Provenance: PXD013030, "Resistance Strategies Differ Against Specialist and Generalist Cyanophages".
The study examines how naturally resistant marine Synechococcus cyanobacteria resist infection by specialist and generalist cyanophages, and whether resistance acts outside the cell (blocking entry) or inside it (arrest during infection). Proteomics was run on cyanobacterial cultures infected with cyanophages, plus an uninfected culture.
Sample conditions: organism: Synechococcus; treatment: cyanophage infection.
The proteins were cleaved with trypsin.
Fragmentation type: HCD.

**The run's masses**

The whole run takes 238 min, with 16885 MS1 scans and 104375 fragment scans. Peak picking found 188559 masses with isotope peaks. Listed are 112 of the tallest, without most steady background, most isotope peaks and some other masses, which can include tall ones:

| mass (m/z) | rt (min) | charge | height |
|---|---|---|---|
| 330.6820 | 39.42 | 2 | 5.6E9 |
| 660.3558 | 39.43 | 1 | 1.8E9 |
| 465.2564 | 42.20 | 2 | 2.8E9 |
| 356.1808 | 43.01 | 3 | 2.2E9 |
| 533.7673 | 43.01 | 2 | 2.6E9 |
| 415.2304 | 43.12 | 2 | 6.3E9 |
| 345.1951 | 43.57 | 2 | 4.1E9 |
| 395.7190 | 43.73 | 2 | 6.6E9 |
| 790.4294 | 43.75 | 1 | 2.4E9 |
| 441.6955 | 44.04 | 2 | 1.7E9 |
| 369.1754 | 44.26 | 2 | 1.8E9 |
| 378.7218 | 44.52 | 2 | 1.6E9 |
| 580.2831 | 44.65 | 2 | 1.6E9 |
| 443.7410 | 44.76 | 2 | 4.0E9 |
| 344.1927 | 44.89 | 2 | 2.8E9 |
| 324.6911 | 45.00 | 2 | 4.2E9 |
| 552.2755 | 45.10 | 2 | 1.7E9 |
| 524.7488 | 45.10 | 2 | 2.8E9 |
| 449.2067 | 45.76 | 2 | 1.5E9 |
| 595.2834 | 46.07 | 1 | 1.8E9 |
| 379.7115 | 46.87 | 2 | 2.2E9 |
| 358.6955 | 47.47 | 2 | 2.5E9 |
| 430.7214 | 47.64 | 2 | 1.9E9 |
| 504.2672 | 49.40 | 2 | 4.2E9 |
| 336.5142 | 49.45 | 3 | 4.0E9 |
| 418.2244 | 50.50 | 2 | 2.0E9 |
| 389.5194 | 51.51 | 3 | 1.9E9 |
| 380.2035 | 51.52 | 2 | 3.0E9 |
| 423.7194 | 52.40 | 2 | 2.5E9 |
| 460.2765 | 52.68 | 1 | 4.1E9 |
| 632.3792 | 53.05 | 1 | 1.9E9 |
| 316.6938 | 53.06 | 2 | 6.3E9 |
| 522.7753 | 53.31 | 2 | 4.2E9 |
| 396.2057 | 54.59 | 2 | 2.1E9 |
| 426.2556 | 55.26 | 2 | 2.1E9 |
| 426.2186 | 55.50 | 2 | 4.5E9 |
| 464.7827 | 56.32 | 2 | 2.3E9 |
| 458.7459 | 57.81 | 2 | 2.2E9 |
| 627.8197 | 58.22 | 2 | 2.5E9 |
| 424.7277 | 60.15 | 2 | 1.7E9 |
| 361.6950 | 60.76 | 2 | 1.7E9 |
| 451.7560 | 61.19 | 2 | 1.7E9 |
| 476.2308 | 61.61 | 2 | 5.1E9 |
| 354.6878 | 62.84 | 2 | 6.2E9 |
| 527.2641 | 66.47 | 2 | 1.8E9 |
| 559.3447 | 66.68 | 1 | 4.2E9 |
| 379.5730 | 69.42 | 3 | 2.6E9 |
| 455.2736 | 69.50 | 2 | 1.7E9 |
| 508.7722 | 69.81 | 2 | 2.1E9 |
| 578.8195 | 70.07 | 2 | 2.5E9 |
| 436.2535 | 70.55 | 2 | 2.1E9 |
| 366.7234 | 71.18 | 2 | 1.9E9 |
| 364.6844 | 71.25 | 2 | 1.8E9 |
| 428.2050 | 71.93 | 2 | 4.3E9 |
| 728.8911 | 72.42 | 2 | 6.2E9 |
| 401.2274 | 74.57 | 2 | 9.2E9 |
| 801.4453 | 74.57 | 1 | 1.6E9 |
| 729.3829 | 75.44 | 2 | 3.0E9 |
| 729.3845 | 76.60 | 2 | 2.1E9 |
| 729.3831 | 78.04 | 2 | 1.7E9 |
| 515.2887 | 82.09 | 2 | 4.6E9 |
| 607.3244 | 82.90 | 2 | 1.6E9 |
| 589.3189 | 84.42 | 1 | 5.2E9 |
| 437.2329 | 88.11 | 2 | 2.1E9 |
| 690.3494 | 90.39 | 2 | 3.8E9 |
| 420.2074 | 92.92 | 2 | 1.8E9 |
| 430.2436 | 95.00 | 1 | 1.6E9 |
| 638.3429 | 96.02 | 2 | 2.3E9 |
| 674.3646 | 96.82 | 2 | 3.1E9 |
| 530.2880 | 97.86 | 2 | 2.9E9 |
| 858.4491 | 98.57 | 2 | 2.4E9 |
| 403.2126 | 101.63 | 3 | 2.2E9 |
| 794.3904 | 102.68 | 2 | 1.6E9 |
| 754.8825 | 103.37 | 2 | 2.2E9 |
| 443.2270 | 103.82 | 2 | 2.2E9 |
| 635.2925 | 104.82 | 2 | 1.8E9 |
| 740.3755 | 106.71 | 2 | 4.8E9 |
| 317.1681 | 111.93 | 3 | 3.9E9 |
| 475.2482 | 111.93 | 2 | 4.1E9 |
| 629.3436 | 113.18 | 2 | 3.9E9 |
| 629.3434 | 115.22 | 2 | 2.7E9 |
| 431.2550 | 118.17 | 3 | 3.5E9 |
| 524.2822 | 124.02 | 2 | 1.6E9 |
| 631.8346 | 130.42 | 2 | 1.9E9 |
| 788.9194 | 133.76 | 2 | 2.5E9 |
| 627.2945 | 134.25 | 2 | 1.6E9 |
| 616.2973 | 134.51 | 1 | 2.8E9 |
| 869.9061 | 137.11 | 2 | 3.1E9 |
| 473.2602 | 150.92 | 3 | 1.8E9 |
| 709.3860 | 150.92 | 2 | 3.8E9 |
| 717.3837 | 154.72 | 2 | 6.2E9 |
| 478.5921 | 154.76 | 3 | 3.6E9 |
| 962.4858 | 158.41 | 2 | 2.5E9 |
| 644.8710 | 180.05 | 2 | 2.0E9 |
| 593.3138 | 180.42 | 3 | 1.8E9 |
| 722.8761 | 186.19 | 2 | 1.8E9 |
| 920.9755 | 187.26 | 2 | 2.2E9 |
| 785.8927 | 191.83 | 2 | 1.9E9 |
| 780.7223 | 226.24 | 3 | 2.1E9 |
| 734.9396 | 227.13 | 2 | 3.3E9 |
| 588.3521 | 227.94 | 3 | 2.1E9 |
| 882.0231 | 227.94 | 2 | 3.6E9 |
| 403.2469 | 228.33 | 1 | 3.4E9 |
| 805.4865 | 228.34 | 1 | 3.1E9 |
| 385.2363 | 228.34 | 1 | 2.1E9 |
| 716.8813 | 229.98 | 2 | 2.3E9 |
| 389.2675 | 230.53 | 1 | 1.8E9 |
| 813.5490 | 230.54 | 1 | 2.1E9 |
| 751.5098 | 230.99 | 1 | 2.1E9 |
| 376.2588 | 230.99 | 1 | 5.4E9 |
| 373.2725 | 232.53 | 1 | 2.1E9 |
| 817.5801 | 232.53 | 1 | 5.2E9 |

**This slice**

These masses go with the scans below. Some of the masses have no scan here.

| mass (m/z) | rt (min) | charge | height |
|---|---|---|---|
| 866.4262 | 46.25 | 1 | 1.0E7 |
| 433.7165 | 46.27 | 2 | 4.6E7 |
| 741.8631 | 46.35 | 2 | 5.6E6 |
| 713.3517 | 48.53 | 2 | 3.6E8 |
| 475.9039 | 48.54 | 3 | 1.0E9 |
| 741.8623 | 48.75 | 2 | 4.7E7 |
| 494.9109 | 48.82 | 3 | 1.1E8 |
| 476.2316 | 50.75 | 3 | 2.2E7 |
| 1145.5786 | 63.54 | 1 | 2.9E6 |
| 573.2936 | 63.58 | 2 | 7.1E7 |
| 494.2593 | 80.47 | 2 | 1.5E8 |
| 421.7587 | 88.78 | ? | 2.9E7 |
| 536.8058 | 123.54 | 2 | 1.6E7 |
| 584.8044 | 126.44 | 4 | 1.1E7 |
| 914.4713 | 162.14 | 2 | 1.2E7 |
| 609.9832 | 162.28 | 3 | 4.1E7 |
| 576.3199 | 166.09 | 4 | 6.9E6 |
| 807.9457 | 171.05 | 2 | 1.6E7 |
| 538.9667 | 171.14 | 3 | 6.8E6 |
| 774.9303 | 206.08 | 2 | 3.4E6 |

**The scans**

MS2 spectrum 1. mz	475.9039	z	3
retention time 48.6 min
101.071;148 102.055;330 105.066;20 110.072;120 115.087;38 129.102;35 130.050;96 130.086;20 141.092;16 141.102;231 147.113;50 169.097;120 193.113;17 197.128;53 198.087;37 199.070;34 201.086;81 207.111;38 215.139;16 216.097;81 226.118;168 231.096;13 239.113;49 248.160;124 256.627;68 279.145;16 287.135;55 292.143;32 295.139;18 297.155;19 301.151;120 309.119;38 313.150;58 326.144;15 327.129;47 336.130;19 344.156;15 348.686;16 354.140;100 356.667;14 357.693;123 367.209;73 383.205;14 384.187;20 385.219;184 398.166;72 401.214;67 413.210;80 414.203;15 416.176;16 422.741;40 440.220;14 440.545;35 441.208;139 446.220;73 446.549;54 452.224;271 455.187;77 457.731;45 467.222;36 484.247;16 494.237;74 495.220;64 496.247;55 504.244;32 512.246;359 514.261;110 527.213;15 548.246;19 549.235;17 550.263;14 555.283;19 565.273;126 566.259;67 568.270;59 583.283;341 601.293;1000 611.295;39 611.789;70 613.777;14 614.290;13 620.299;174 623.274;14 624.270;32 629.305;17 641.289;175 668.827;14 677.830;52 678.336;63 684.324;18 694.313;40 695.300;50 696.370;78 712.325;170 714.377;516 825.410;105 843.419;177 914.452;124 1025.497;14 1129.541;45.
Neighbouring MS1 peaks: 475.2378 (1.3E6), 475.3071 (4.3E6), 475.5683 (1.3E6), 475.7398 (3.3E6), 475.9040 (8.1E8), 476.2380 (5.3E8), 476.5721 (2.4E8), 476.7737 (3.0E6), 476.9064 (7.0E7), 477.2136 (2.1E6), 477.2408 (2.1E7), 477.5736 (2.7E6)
Assignments: 147.113 [y1], 248.160 [y2], 385.219 [y3], 193.113 [y3^2], 514.261 [y4], 601.293 [y5], 301.151 [y5^2], 714.377 [y6], 357.693 [y6^2], 843.419 [y7], 914.452 [y8], 457.731 [y8^2], 1129.541 [y10], 565.273 [y10^2], 629.305 [y11^2], 677.830 [y12^2], 452.224 [y12^3], 169.097 [b2], 297.155 [b3], 384.187 [b4], 512.246 [b5], 583.283 [b6], 712.325 [b7], 825.410 [b8], 129.102 [y1-18], 130.086 [y1-17], 367.209 [y3-18], 496.247 [y4-18], 292.143 [y5-18^2], 696.370 [y6-18], 348.686 [y6-18^2], 413.210 [y7-18^2], 1025.497 [y9-17], 620.299 [y11-18^2], 668.827 [y12-18^2], 279.145 [b3-18], 494.237 [b5-18], 495.220 [b5-17], 566.259 [b6-17], 694.313 [b7-18], 695.300 [b7-17], 141.102 [a2], 484.247 [a5], 198.087 [internal-QS-18], 201.086 [internal-AE], 216.097 [internal-QS], 226.118 [internal-PQ], 239.113 [internal-HT], 287.135 [internal-SQA], 295.139 [internal-PQS-18], 313.150 [internal-PQS], 326.144 [internal-QSQ-18], 336.130 [internal-SEH-18], 344.156 [internal-QSQ], 354.140 [internal-SEH], 416.176 [internal-SQAE], 441.208 [internal-PQSQ], 455.187 [internal-SEHT], 467.222 [internal-ISEH], 641.289 [internal-PQSQAE], 101.071 [imm(Q)], 102.055 [imm(E)], 110.072 [imm(H)], 678.336 [y12^2 M+1]
Best hit: APQSQAEISEHTK
Certainty: 99%
Alternatives: n/a

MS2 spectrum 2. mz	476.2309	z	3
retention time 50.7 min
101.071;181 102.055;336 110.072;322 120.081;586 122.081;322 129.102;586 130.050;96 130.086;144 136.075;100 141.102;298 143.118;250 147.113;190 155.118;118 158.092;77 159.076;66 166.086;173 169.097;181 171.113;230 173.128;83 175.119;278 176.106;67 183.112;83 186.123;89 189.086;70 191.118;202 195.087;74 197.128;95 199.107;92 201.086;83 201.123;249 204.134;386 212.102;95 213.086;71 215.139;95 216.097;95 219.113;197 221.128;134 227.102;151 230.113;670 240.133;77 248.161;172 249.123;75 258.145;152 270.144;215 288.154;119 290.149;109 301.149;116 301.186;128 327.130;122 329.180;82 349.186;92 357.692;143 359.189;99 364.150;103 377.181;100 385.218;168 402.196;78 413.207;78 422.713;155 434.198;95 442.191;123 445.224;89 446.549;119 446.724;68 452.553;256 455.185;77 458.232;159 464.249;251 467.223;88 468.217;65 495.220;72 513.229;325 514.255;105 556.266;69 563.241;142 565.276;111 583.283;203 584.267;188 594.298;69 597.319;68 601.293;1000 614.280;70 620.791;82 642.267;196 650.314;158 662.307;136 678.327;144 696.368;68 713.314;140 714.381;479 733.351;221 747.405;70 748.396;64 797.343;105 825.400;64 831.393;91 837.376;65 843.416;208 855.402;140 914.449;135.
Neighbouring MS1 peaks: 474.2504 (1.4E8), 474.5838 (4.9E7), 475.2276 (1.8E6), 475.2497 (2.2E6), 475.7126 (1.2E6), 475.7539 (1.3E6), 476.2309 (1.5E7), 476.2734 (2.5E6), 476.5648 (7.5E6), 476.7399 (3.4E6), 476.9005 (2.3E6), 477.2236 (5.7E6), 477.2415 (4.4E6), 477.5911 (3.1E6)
Against scan 1, this peptide measures about 0.98 Da heavier. The peaks in common include scan 1's y4, y5, y5^2, y6, y6^2, y7, y8 and y10^2. Moved by the same mass, divided by the ion's charge: that scan's b5 to 513.229, b6 to 584.267, b7 to 713.314, y12^2 to 678.327, y12^3 to 452.553.
Assignments: 147.113 [y1], 248.161 [y2], 385.218 [y3], 514.255 [y4], 601.293 [y5], 301.149 [y5^2], 714.381 [y6], 357.692 [y6^2], 843.416 [y7], 914.449 [y8], 565.276 [y10^2], 678.327 [y12^2], 452.553 [y12^3], 169.097 [b2], 513.229 [b5], 584.267 [b6], 713.314 [b7], 129.102 [y1-18], 130.086 [y1-17], 249.123 [y4-17^2], 583.283 [y5-18], 696.368 [y6-18], 825.400 [y7-18], 413.207 [y7-18^2], 556.266 [y10-18^2], 620.791 [y11-18^2], 495.220 [b5-18], 141.102 [a2], 270.144 [a3], 442.191 [internal-PQ[Deamidated]SQ], 455.185 [internal-SEHT], 467.223 [internal-ISEH], 101.071 [imm(Q)], 102.055 [imm(E)], 110.072 [imm(H)]
Best hit: APQ[Deamidated]SQAEISEHTK
Certainty: 90%
Alternatives: APQSQ[Deamidated]AEISEHTK (confidence 5%)
The site of the modification is ambiguous.

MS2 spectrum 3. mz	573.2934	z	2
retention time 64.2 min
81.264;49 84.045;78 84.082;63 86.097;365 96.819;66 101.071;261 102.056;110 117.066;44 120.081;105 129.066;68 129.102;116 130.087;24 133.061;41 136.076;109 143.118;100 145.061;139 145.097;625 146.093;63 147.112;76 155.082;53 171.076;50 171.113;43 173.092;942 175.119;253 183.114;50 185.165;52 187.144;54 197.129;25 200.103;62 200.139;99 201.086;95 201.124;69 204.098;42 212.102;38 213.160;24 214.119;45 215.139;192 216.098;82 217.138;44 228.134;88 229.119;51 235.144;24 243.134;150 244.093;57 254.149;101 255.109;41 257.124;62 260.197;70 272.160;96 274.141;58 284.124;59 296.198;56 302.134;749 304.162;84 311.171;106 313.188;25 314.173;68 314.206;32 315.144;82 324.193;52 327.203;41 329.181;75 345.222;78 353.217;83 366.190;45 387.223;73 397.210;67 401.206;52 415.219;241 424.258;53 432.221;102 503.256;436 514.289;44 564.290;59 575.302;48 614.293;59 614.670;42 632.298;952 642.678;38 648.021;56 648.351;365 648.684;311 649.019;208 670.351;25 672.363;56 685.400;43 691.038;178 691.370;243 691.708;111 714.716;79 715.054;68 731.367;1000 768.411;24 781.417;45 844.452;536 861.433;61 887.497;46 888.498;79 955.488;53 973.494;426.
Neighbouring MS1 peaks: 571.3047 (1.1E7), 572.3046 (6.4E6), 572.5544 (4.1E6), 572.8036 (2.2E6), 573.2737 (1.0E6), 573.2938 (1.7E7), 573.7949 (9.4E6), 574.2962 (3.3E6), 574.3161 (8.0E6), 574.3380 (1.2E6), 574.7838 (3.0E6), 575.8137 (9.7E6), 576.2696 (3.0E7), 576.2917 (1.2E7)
Assignments: 175.119 [y1], 304.162 [y2], 432.221 [y3], 503.256 [y4], 632.298 [y5], 731.367 [y6], 366.190 [y6^2], 844.452 [y7], 973.494 [y8], 173.092 [b2], 302.134 [b3], 415.219 [b4], 514.289 [b5], 614.293 [y5-18], 955.488 [y8-18], 155.082 [b2-18], 284.124 [b3-18], 397.210 [b4-18], 145.097 [a2], 274.141 [a3], 387.223 [a4], 564.290 [precursor-18^2], 185.165 [internal-LV-28], 200.103 [internal-AQ], 201.086 [internal-AE], 201.124 [internal-VE-28], 213.160 [internal-LV], 215.139 [internal-EL-28], 229.119 [internal-VE], 243.134 [internal-EL], 314.173 [internal-AEL], 84.045 [imm(E-18)], 86.097 [imm(L/I)], 101.071 [imm(Q)], 102.056 [imm(E)]
Best hit: TAELVEAQER
Certainty: 99%
Alternatives: n/a

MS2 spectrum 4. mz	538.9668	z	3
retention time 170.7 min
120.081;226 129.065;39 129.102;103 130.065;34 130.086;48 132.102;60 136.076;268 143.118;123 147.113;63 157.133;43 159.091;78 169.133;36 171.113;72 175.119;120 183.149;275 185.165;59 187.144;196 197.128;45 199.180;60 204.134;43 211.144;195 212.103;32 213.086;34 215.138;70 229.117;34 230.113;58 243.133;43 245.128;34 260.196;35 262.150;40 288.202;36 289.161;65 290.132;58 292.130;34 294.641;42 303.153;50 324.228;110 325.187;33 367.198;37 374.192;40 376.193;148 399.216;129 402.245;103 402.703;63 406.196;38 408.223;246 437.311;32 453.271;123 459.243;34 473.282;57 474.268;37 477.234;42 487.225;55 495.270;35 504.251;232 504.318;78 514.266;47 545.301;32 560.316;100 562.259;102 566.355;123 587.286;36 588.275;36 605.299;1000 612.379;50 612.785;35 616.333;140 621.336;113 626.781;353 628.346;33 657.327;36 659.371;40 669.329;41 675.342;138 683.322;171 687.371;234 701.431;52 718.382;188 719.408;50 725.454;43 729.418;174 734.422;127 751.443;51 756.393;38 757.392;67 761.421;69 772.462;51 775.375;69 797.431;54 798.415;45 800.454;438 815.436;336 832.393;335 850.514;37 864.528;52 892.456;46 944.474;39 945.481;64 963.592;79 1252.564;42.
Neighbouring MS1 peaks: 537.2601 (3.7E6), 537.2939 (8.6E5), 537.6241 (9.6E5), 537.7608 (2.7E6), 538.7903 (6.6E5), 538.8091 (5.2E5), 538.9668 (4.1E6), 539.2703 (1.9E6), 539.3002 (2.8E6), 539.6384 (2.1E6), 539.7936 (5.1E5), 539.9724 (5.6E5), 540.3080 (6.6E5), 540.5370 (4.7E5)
Assignments: 175.119 [y1], 262.150 [y2], 376.193 [y3], 504.251 [y4], 605.299 [y5], 303.153 [y5^2], 718.382 [y6], 815.436 [y7], 408.223 [y7^2], 211.144 [b2], 324.228 [b3], 437.311 [b4], 566.355 [b5], 729.418 [b6], 800.454 [b7], 487.225 [y4-17], 587.286 [y5-18], 588.275 [y5-17], 294.641 [y5-17^2], 797.431 [y7-18], 798.415 [y7-17], 399.216 [y7-18^2], 183.149 [a2], 772.462 [a7], 187.144 [internal-IT-28], 197.128 [internal-IT-18], 212.103 [internal-TQ-18], 215.138 [internal-IT], 230.113 [internal-TQ], 243.133 [internal-LE], 406.196 [internal-LEY], 453.271 [internal-PLLE], 477.234 [internal-LEYA], 616.333 [internal-PLLEY], 687.371 [internal-PLLEYA], 136.076 [imm(Y)]
Best hit: IPLLEYAPITQNSR
Certainty: 99%
Alternatives: n/a

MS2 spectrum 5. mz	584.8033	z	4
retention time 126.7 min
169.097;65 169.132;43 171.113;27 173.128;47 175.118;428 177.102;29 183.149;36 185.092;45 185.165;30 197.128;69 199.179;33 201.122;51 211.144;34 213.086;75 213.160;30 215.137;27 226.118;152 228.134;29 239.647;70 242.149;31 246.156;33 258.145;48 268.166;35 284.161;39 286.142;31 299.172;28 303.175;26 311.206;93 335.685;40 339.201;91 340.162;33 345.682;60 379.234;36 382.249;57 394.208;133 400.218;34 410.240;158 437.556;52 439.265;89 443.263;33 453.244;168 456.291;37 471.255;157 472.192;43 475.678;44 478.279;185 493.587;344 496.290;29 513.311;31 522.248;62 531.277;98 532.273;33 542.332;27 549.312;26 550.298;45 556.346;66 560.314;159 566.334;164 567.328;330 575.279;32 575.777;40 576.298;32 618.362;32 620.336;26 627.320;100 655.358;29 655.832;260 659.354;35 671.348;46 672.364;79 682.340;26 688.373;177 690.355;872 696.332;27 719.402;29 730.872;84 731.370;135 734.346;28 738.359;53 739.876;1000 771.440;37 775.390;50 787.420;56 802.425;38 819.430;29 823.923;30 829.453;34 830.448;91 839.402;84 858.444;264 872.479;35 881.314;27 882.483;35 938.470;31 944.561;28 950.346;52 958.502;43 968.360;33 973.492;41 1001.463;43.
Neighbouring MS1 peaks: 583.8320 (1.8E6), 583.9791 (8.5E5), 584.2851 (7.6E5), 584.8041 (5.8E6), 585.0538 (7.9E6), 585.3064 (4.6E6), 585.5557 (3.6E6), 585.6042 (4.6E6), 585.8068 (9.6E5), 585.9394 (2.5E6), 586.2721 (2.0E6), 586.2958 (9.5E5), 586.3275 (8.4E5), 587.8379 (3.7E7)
Assignments: 175.118 [y1], 522.248 [y8^2], 627.320 [y10^2], 655.832 [y11^2], 437.556 [y11^3], 739.876 [y13^2], 493.587 [y13^3], 775.390 [y14^2], 823.923 [y15^2], 478.279 [b4], 690.355 [b6], 345.682 [b6^2], 394.208 [b7^2], 858.444 [b8], 682.340 [y12-18^2], 730.872 [y13-18^2], 731.370 [y13-17^2], 938.470 [b9-17], 830.448 [a8], 169.097 [internal-PA], 183.149 [internal-PL-28], 185.092 [internal-SP], 211.144 [internal-PL], 213.086 [internal-PD], 226.118 [internal-PAG], 268.166 [internal-GPI], 339.201 [internal-AGPI]
Best hit: [Gln->pyro-Glu]-QRPLPDPAPAGPIHSPEDFRR
Certainty: 90%
Alternatives: n/a

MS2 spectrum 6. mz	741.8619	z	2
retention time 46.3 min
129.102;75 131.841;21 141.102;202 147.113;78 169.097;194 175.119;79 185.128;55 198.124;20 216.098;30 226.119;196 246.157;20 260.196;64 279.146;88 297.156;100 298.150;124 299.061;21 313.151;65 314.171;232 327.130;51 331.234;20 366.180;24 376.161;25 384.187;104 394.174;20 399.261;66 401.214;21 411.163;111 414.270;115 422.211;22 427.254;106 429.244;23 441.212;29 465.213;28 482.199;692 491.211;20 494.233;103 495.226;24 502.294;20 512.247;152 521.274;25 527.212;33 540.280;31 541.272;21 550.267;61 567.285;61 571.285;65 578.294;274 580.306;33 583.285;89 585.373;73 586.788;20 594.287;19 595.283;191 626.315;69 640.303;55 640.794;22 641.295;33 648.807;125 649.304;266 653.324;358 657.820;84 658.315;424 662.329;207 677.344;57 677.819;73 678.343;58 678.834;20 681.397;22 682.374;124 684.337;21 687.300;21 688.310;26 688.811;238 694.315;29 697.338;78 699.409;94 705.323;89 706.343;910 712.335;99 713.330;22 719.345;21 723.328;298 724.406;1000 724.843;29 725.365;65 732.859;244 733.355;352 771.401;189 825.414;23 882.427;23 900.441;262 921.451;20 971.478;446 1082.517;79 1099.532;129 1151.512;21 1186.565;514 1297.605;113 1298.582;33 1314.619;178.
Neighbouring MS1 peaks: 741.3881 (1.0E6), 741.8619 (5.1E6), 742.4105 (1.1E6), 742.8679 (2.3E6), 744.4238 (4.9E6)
Compared with scan 1, this peptide measures about 57.02 Da heavier. Recurring here: scan 1's b2, b3, b4, b5, b6, b7, b8 and y1. Shifted by that mass: that scan's y4 to 571.285, y5 to 658.315, y6 to 771.401, y7 to 900.441, y8 to 971.478.
Assignments: 147.113 [y1], 571.285 [y4], 658.315 [y5], 771.401 [y6], 900.441 [y7], 971.478 [y8], 1099.532 [y9], 550.267 [y9^2], 1186.565 [y10], 1314.619 [y11], 657.820 [y11^2], 706.343 [y12^2], 169.097 [b2], 297.156 [b3], 384.187 [b4], 512.247 [b5], 583.285 [b6], 712.335 [b7], 825.414 [b8], 129.102 [y1-18], 640.303 [y5-18], 641.295 [y5-17], 882.427 [y7-18], 1082.517 [y9-17], 541.272 [y9-18^2], 1297.605 [y11-17], 648.807 [y11-18^2], 649.304 [y11-17^2], 697.338 [y12-18^2], 279.146 [b3-18], 366.180 [b4-18], 494.233 [b5-18], 495.226 [b5-17], 694.315 [b7-18], 141.102 [a2], 732.859 [precursor-18^2], 733.355 [precursor-17^2], 198.124 [internal-PQ-28], 216.098 [internal-QS], 226.119 [internal-PQ], 313.151 [internal-PQS], 314.171 [internal-AEI], 411.163 [internal-SEH[Carbamidomethyl]], 441.212 [internal-PQSQ]
Best hit: APQSQAEISEH[Carbamidomethyl]TK
Certainty: 55%
Alternatives: APQSQAEISE[Carbamidomethyl]HTK (confidence 15%); other (confidence 30%)
The site of the modification is ambiguous.

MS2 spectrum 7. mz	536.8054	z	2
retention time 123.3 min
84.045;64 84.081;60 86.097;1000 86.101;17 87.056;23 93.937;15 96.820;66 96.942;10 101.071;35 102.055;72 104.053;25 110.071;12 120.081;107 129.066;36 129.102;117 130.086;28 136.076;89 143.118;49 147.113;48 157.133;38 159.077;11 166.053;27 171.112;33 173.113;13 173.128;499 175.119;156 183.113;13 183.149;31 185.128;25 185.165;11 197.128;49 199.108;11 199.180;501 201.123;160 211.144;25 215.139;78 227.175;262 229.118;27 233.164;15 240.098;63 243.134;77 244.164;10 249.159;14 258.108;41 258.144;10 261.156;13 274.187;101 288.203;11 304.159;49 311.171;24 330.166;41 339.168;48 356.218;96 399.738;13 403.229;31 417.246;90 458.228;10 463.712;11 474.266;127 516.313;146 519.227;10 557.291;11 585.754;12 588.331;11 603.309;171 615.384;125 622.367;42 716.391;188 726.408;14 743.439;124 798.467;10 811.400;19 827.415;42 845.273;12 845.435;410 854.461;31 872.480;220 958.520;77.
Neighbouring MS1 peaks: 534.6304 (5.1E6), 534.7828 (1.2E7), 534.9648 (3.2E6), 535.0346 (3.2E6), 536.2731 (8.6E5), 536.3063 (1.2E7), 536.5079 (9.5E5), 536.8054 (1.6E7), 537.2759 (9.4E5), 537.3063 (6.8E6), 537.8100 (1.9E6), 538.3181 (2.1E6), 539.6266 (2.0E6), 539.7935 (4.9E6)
Assignments: 175.119 [y1], 304.159 [y2], 417.246 [y3], 516.313 [y4], 615.384 [y5], 743.439 [y6], 872.480 [y7], 201.123 [b2], 330.166 [b3], 458.228 [b4], 557.291 [b5], 726.408 [y6-17], 854.461 [y7-18], 183.113 [b2-18], 173.128 [a2], 215.139 [internal-IE-28], 240.098 [internal-EQ-18], 243.134 [internal-IE], 258.108 [internal-EQ], 84.045 [imm(E-18)], 86.097 [imm(L/I)], 101.071 [imm(Q)], 102.055 [imm(E)]
Best hit: SIEQVVLER
Certainty: 99%
Alternatives: n/a
Likely interfering peptide: ILEIEAEVR (2+, m/z 536.31): 227.175 [b2], 274.187 [y2], 356.218 [b3], 403.229 [y3], 474.266 [y4], 603.309 [y5], 716.391 [y6], 845.435 [y7], 958.520 [y8]

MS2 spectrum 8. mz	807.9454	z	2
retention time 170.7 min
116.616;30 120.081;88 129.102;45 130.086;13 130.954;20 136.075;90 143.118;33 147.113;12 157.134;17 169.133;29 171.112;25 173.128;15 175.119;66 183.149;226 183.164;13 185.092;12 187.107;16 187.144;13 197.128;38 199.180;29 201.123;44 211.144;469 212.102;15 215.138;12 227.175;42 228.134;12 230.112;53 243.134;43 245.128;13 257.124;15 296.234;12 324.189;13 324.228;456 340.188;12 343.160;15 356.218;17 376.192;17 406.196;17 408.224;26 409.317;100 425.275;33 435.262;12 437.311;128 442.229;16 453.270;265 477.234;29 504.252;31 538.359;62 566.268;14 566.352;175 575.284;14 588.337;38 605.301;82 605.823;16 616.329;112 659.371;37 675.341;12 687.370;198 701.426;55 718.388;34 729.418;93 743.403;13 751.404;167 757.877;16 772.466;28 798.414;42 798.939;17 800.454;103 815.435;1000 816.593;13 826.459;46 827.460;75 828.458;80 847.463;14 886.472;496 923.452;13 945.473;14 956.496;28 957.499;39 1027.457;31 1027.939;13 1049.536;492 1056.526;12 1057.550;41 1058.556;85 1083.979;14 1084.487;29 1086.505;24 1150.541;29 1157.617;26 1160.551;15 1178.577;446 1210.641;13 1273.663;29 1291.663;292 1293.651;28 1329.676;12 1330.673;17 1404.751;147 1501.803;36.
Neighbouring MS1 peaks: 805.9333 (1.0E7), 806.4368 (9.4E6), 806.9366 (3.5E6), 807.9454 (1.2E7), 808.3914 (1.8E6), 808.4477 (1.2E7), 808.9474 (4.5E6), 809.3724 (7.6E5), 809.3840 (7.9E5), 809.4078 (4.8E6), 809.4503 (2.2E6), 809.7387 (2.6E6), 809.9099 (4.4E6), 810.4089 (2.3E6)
Same neutral mass as scan 4, at another charge and at about the same time. The peaks in common include that scan's b7, y1, y3, y4, y5, y6, y7 and y7^2.
Assignments: 175.119 [y1], 376.192 [y3], 504.252 [y4], 605.301 [y5], 718.388 [y6], 815.435 [y7], 408.224 [y7^2], 886.472 [y8], 1049.536 [y9], 1178.577 [y10], 1291.663 [y11], 1404.751 [y12], 1501.803 [y13], 751.404 [y13^2], 211.144 [b2], 324.228 [b3], 437.311 [b4], 566.352 [b5], 729.418 [b6], 800.454 [b7], 798.414 [y7-17], 1273.663 [y11-18], 183.149 [a2], 296.234 [a3], 409.317 [a4], 538.359 [a5], 701.426 [a6], 798.939 [precursor-18^2], 187.144 [internal-IT-28], 197.128 [internal-IT-18], 199.180 [internal-LL-28], 212.102 [internal-TQ-18], 215.138 [internal-IT], 227.175 [internal-LL], 230.112 [internal-TQ], 243.134 [internal-LE], 356.218 [internal-LLE], 406.196 [internal-LEY], 453.270 [internal-PLLE], 477.234 [internal-LEYA], 616.329 [internal-PLLEY], 687.370 [internal-PLLEYA], 136.075 [imm(Y)]
Best hit: IPLLEYAPITQNSR
Certainty: 99%
Alternatives: n/a

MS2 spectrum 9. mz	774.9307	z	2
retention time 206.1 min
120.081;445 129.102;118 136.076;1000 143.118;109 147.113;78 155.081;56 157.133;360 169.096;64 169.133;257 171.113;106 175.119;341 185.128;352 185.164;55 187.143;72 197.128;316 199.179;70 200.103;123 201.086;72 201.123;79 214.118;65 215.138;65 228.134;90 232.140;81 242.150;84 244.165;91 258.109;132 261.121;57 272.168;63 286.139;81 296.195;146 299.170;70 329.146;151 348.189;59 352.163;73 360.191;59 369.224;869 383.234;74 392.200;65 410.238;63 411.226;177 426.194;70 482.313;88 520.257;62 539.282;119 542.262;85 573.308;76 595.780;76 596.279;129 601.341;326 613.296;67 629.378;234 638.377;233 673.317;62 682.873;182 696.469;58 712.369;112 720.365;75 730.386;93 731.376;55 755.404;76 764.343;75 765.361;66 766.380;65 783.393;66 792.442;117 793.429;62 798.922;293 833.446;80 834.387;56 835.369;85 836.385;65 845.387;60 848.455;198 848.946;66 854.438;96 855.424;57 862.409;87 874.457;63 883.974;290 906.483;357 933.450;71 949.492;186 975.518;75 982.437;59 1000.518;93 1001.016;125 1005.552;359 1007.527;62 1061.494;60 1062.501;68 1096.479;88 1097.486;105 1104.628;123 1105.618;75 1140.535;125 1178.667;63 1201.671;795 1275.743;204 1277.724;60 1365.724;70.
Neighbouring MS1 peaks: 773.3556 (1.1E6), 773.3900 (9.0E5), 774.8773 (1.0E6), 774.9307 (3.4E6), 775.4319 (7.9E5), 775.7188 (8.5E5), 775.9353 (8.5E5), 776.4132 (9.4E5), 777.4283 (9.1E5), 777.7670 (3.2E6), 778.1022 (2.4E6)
Assignments: 175.119 [y1], 369.224 [y3], 482.313 [y4], 629.378 [y5], 792.442 [y6], 906.483 [y7], 1005.552 [y8], 1104.628 [y9], 1201.671 [y10], 601.341 [y10^2], 682.873 [y11^2], 185.128 [b2], 348.189 [b3], 157.133 [a2], 169.133 [internal-PV-28], 197.128 [internal-PV], 214.118 [internal-VN], 261.121 [internal-YP], 296.195 [internal-PVV], 360.191 [internal-YPV], 410.238 [internal-PVVN], 573.308 [internal-PVVNY], 120.081 [imm(F)], 136.076 [imm(Y)]
Best hit: ALYPVVNYFIPPR
Certainty: 99%
Alternatives: n/a

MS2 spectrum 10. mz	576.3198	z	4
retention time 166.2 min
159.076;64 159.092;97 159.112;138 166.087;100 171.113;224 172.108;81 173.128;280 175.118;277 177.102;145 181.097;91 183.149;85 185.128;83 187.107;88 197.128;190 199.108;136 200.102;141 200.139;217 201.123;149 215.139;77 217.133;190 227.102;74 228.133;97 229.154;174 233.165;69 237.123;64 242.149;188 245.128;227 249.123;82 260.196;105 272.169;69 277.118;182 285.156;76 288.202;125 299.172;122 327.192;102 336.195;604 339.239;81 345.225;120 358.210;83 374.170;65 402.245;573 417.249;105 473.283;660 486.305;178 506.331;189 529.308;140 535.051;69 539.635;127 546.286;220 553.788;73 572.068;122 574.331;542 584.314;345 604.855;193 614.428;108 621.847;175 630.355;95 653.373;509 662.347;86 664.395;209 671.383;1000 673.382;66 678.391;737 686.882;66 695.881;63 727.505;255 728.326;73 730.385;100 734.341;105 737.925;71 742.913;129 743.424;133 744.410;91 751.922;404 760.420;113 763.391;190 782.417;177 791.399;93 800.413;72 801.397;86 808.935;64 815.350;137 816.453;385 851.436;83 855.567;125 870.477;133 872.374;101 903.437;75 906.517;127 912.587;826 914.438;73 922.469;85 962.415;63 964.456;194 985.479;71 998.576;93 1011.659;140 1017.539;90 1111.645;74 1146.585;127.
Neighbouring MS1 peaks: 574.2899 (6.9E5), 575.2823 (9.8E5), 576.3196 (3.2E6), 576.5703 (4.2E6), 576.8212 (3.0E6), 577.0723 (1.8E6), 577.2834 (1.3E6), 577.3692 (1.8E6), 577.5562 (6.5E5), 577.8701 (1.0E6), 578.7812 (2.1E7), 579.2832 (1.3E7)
Assignments: 175.118 [y1], 345.225 [y3], 402.245 [y4], 473.283 [y5], 574.331 [y6], 671.383 [y7], 336.195 [y7^2], 245.128 [b2], 358.210 [b3], 486.305 [b4], 621.847 [b11^2], 678.391 [b12^2], 751.922 [b13^2], 653.373 [y7-18], 327.192 [y7-18^2], 782.417 [y8-18], 742.913 [b13-18^2], 217.133 [a2], 572.068 [precursor-17^4], 159.076 [internal-TG], 171.113 [internal-GL], 181.097 [internal-PT-18], 199.108 [internal-PT], 200.102 [internal-AGA], 227.102 [internal-PE], 228.133 [internal-GAV], 249.123 [internal-FT], 277.118 [internal-EF], 299.172 [internal-AGAV], 339.239 [internal-PLK], 374.170 [internal-PEF]
Best hit: FPLKPKPEFTGLFEPTAGAVR
Certainty: 99%
Alternatives: n/a

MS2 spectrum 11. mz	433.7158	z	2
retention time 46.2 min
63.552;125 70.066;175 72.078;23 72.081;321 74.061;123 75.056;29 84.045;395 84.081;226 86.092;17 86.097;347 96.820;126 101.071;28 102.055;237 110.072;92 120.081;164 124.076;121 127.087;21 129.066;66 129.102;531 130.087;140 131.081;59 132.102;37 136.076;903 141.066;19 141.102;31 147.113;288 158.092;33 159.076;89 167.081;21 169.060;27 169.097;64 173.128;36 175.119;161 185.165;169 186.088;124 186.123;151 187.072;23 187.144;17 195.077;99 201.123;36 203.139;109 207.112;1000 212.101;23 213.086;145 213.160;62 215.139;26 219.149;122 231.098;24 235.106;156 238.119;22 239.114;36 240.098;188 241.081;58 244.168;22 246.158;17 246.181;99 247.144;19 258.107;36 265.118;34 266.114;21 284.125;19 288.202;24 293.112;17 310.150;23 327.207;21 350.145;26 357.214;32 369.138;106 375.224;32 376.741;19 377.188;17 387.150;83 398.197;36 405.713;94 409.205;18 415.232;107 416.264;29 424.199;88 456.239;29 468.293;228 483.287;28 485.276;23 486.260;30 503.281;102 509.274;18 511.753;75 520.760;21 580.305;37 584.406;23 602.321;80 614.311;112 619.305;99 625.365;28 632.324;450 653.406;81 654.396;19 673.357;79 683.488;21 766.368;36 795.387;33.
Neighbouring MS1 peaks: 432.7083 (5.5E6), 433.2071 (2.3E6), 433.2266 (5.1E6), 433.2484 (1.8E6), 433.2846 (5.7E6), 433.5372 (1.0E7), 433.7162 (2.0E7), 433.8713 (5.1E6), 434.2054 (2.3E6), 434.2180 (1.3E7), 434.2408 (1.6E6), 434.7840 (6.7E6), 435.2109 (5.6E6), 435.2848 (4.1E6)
Assignments: 147.113 [y1], 246.181 [y2], 375.224 [y3], 503.281 [y4], 632.324 [y5], 795.387 [y6], 398.197 [y6^2], 235.106 [b2], 129.102 [y1-18], 130.087 [y1-17], 357.214 [y3-18], 486.260 [y4-17], 614.311 [y5-18], 207.112 [a2], 369.138 [internal-EQE-18], 387.150 [internal-EQE], 72.081 [imm(V)], 84.045 [imm(E-18)], 84.081 [imm(K-17)], 101.071 [imm(Q)], 102.055 [imm(E)], 136.076 [imm(Y)]
Best hit: AYEQEVK
Certainty: 99%
Alternatives: n/a

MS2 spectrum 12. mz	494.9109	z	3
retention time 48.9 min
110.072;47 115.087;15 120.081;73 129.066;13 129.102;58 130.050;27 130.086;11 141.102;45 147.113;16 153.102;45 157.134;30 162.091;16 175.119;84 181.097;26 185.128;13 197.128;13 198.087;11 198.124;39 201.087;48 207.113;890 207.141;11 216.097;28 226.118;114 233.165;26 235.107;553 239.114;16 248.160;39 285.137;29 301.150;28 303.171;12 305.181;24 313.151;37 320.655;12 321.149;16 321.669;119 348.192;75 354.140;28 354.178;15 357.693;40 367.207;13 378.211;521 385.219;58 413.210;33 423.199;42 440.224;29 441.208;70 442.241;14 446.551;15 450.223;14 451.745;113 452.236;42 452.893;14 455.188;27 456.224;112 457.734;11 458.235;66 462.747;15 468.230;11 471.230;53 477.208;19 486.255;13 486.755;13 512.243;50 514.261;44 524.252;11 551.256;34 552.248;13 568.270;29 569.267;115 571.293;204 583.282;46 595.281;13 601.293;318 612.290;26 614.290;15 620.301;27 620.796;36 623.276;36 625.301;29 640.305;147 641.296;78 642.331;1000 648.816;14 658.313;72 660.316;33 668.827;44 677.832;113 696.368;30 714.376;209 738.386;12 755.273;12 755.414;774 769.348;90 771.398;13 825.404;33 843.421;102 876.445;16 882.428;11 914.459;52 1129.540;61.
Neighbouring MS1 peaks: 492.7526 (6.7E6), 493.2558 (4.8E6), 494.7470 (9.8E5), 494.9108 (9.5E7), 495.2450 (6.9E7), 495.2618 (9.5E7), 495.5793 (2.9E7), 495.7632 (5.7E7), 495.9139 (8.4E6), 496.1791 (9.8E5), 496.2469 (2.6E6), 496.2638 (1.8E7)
Compared with scan 1, the neutral mass is about 57.02 Da heavier. Recurring here: that scan's y5^2, y6, y6^2, y7, y8, y8^2, y10 and y12^2. Moved by the same mass: scan 1's b2 to 226.118, b3 to 354.178, b4 to 441.208, b5 to 569.267, b6 to 640.305.
Assignments: 147.113 [y1], 248.160 [y2], 385.219 [y3], 514.261 [y4], 601.293 [y5], 301.150 [y5^2], 714.376 [y6], 357.693 [y6^2], 843.421 [y7], 914.459 [y8], 457.734 [y8^2], 1129.540 [y10], 677.832 [y12^2], 129.066 [b1], 226.118 [b2], 354.178 [b3], 441.208 [b4], 569.267 [b5], 640.305 [b6], 769.348 [b7], 882.428 [b8], 129.102 [y1-18], 130.086 [y1-17], 367.207 [y3-18], 583.282 [y5-18], 696.368 [y6-18], 825.404 [y7-18], 413.210 [y7-18^2], 620.301 [y11-18^2], 620.796 [y11-17^2], 668.827 [y12-18^2], 423.199 [b4-18], 551.256 [b5-18], 623.276 [b6-17], 198.124 [a2], 313.151 [internal-PQS], 354.140 [internal-SEH], 455.188 [internal-SEHT], 512.243 [internal-PQSQA], 110.072 [imm(H)]
Best hit: [Carbamidomethyl]-APQSQAEISEHTK
Certainty: 90%
Alternatives: n/a

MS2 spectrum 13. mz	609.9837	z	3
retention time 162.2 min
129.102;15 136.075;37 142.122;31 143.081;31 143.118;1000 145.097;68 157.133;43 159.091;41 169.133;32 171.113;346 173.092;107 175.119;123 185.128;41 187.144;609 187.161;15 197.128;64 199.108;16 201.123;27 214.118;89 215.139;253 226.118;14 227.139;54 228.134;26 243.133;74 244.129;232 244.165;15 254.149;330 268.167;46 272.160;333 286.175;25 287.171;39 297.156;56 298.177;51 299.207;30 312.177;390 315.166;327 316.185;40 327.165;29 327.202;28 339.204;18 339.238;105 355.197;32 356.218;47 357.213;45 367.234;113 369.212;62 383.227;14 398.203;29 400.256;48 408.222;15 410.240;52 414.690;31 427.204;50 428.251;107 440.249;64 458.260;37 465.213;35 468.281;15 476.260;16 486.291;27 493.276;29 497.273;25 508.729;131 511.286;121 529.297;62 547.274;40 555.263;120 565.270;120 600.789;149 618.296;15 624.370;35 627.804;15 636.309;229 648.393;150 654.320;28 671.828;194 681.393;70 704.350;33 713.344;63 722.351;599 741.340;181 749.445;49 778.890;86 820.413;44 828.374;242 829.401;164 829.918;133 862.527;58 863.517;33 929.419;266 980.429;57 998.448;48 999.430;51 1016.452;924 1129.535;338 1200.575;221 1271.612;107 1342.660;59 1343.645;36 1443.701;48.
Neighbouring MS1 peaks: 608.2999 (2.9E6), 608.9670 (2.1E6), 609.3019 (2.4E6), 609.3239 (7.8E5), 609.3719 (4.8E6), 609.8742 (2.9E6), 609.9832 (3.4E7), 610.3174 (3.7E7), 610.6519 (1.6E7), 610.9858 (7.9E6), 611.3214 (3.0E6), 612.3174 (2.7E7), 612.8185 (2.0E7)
Assignments: 175.119 [y1], 312.177 [y2], 427.204 [y3], 555.263 [y4], 741.340 [y5], 828.374 [y6], 414.690 [y6^2], 929.419 [y7], 465.213 [y7^2], 1016.452 [y8], 508.729 [y8^2], 1129.535 [y9], 565.270 [y9^2], 1200.575 [y10], 600.789 [y10^2], 1271.612 [y11], 636.309 [y11^2], 671.828 [y12^2], 1443.701 [y13], 722.351 [y13^2], 778.890 [y14^2], 171.113 [b2], 272.160 [b3], 486.291 [b5], 998.448 [y8-18], 999.430 [y8-17], 713.344 [y13-18^2], 820.413 [y15-18^2], 254.149 [b3-18], 367.234 [b4-18], 468.281 [b5-18], 681.393 [b8-18], 143.118 [a2], 244.165 [a3], 143.081 [internal-AA], 145.097 [internal-TA-28], 157.133 [internal-AI-28], 173.092 [internal-TA], 185.128 [internal-AI], 187.144 [internal-IT-28], 197.128 [internal-IT-18], 201.123 [internal-IS], 214.118 [internal-AAA], 215.139 [internal-IT], 226.118 [internal-TAA-18], 244.129 [internal-TAA], 268.167 [internal-ITA-18], 286.175 [internal-ITA], 298.177 [internal-TIT-18], 315.166 [internal-TAAA], 316.185 [internal-TIT], 327.202 [internal-AAAI], 357.213 [internal-ITAA], 159.091 [imm(W)]
Best hit: GITITAAAISTSWQDHR
Certainty: 99%
Alternatives: n/a

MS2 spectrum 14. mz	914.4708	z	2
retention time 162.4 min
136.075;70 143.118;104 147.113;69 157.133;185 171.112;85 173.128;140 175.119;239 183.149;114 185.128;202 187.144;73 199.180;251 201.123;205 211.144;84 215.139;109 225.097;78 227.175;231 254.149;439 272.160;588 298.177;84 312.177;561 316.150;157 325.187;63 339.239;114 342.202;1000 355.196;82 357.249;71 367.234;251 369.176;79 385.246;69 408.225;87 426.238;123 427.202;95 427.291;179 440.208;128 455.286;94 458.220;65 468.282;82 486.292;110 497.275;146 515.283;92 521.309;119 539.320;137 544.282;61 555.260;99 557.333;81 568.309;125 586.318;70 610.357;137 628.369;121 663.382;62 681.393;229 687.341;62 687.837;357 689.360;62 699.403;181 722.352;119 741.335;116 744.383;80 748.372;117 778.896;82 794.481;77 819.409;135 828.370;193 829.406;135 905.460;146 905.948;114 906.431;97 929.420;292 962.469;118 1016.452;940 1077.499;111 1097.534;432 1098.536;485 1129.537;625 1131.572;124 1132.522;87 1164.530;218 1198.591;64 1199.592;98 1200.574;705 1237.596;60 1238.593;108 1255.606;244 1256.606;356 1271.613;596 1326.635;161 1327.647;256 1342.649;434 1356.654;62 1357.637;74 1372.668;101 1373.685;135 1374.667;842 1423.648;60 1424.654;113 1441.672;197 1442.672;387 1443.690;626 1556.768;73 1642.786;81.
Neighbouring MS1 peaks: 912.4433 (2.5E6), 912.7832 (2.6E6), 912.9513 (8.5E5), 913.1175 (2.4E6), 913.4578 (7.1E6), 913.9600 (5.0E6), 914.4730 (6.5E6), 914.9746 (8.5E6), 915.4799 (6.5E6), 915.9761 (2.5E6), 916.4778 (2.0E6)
Same neutral mass as scan 13, in a different charge state and at about the same time. The peaks in common include that scan's y7, y8, y9, y10, y11, y13, y13^2 and y14^2.
Assignments: 175.119 [y1], 312.177 [y2], 427.202 [y3], 555.260 [y4], 741.335 [y5], 828.370 [y6], 929.420 [y7], 1016.452 [y8], 1129.537 [y9], 1200.574 [y10], 1271.613 [y11], 1342.649 [y12], 1443.690 [y13], 722.352 [y13^2], 1556.768 [y14], 778.896 [y14^2], 829.406 [y15^2], 171.112 [b2], 272.160 [b3], 385.246 [b4], 486.292 [b5], 557.333 [b6], 628.369 [b7], 699.403 [b8], 254.149 [b3-18], 367.234 [b4-18], 468.282 [b5-18], 539.320 [b6-18], 610.357 [b7-18], 681.393 [b8-18], 794.481 [b9-18], 143.118 [a2], 357.249 [a4], 905.460 [precursor-18^2], 905.948 [precursor-17^2], 157.133 [internal-AI-28], 173.128 [internal-IS-28], 185.128 [internal-AI], 187.144 [internal-IT-28], 201.123 [internal-IS], 215.139 [internal-IT]
Best hit: GITITAAAISTSWQDHR
Certainty: 99%
Alternatives: n/a

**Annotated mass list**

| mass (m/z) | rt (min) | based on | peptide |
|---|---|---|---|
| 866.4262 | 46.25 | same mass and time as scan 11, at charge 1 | AYEQEVK |
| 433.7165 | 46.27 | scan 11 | AYEQEVK |
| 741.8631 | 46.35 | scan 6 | APQSQAEISEH[Carbamidomethyl]TK (uncertain) |
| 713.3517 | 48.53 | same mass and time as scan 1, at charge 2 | APQSQAEISEHTK |
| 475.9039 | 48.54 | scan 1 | APQSQAEISEHTK |
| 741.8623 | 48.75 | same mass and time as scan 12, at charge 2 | [Carbamidomethyl]-APQSQAEISEHTK |
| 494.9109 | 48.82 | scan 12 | [Carbamidomethyl]-APQSQAEISEHTK |
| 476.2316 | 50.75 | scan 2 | APQ[Deamidated]SQAEISEHTK (site uncertain) |
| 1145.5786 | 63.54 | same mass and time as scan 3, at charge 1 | TAELVEAQER |
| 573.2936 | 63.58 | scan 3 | TAELVEAQER |
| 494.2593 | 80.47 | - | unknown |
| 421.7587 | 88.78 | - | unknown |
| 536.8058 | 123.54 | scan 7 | SIEQVVLER |
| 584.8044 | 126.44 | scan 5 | [Gln->pyro-Glu]-QRPLPDPAPAGPIHSPEDFRR |
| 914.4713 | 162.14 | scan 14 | GITITAAAISTSWQDHR |
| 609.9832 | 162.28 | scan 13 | GITITAAAISTSWQDHR |
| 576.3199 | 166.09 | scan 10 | FPLKPKPEFTGLFEPTAGAVR |
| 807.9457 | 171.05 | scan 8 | IPLLEYAPITQNSR |
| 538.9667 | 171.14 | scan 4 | IPLLEYAPITQNSR |
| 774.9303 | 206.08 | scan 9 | ALYPVVNYFIPPR |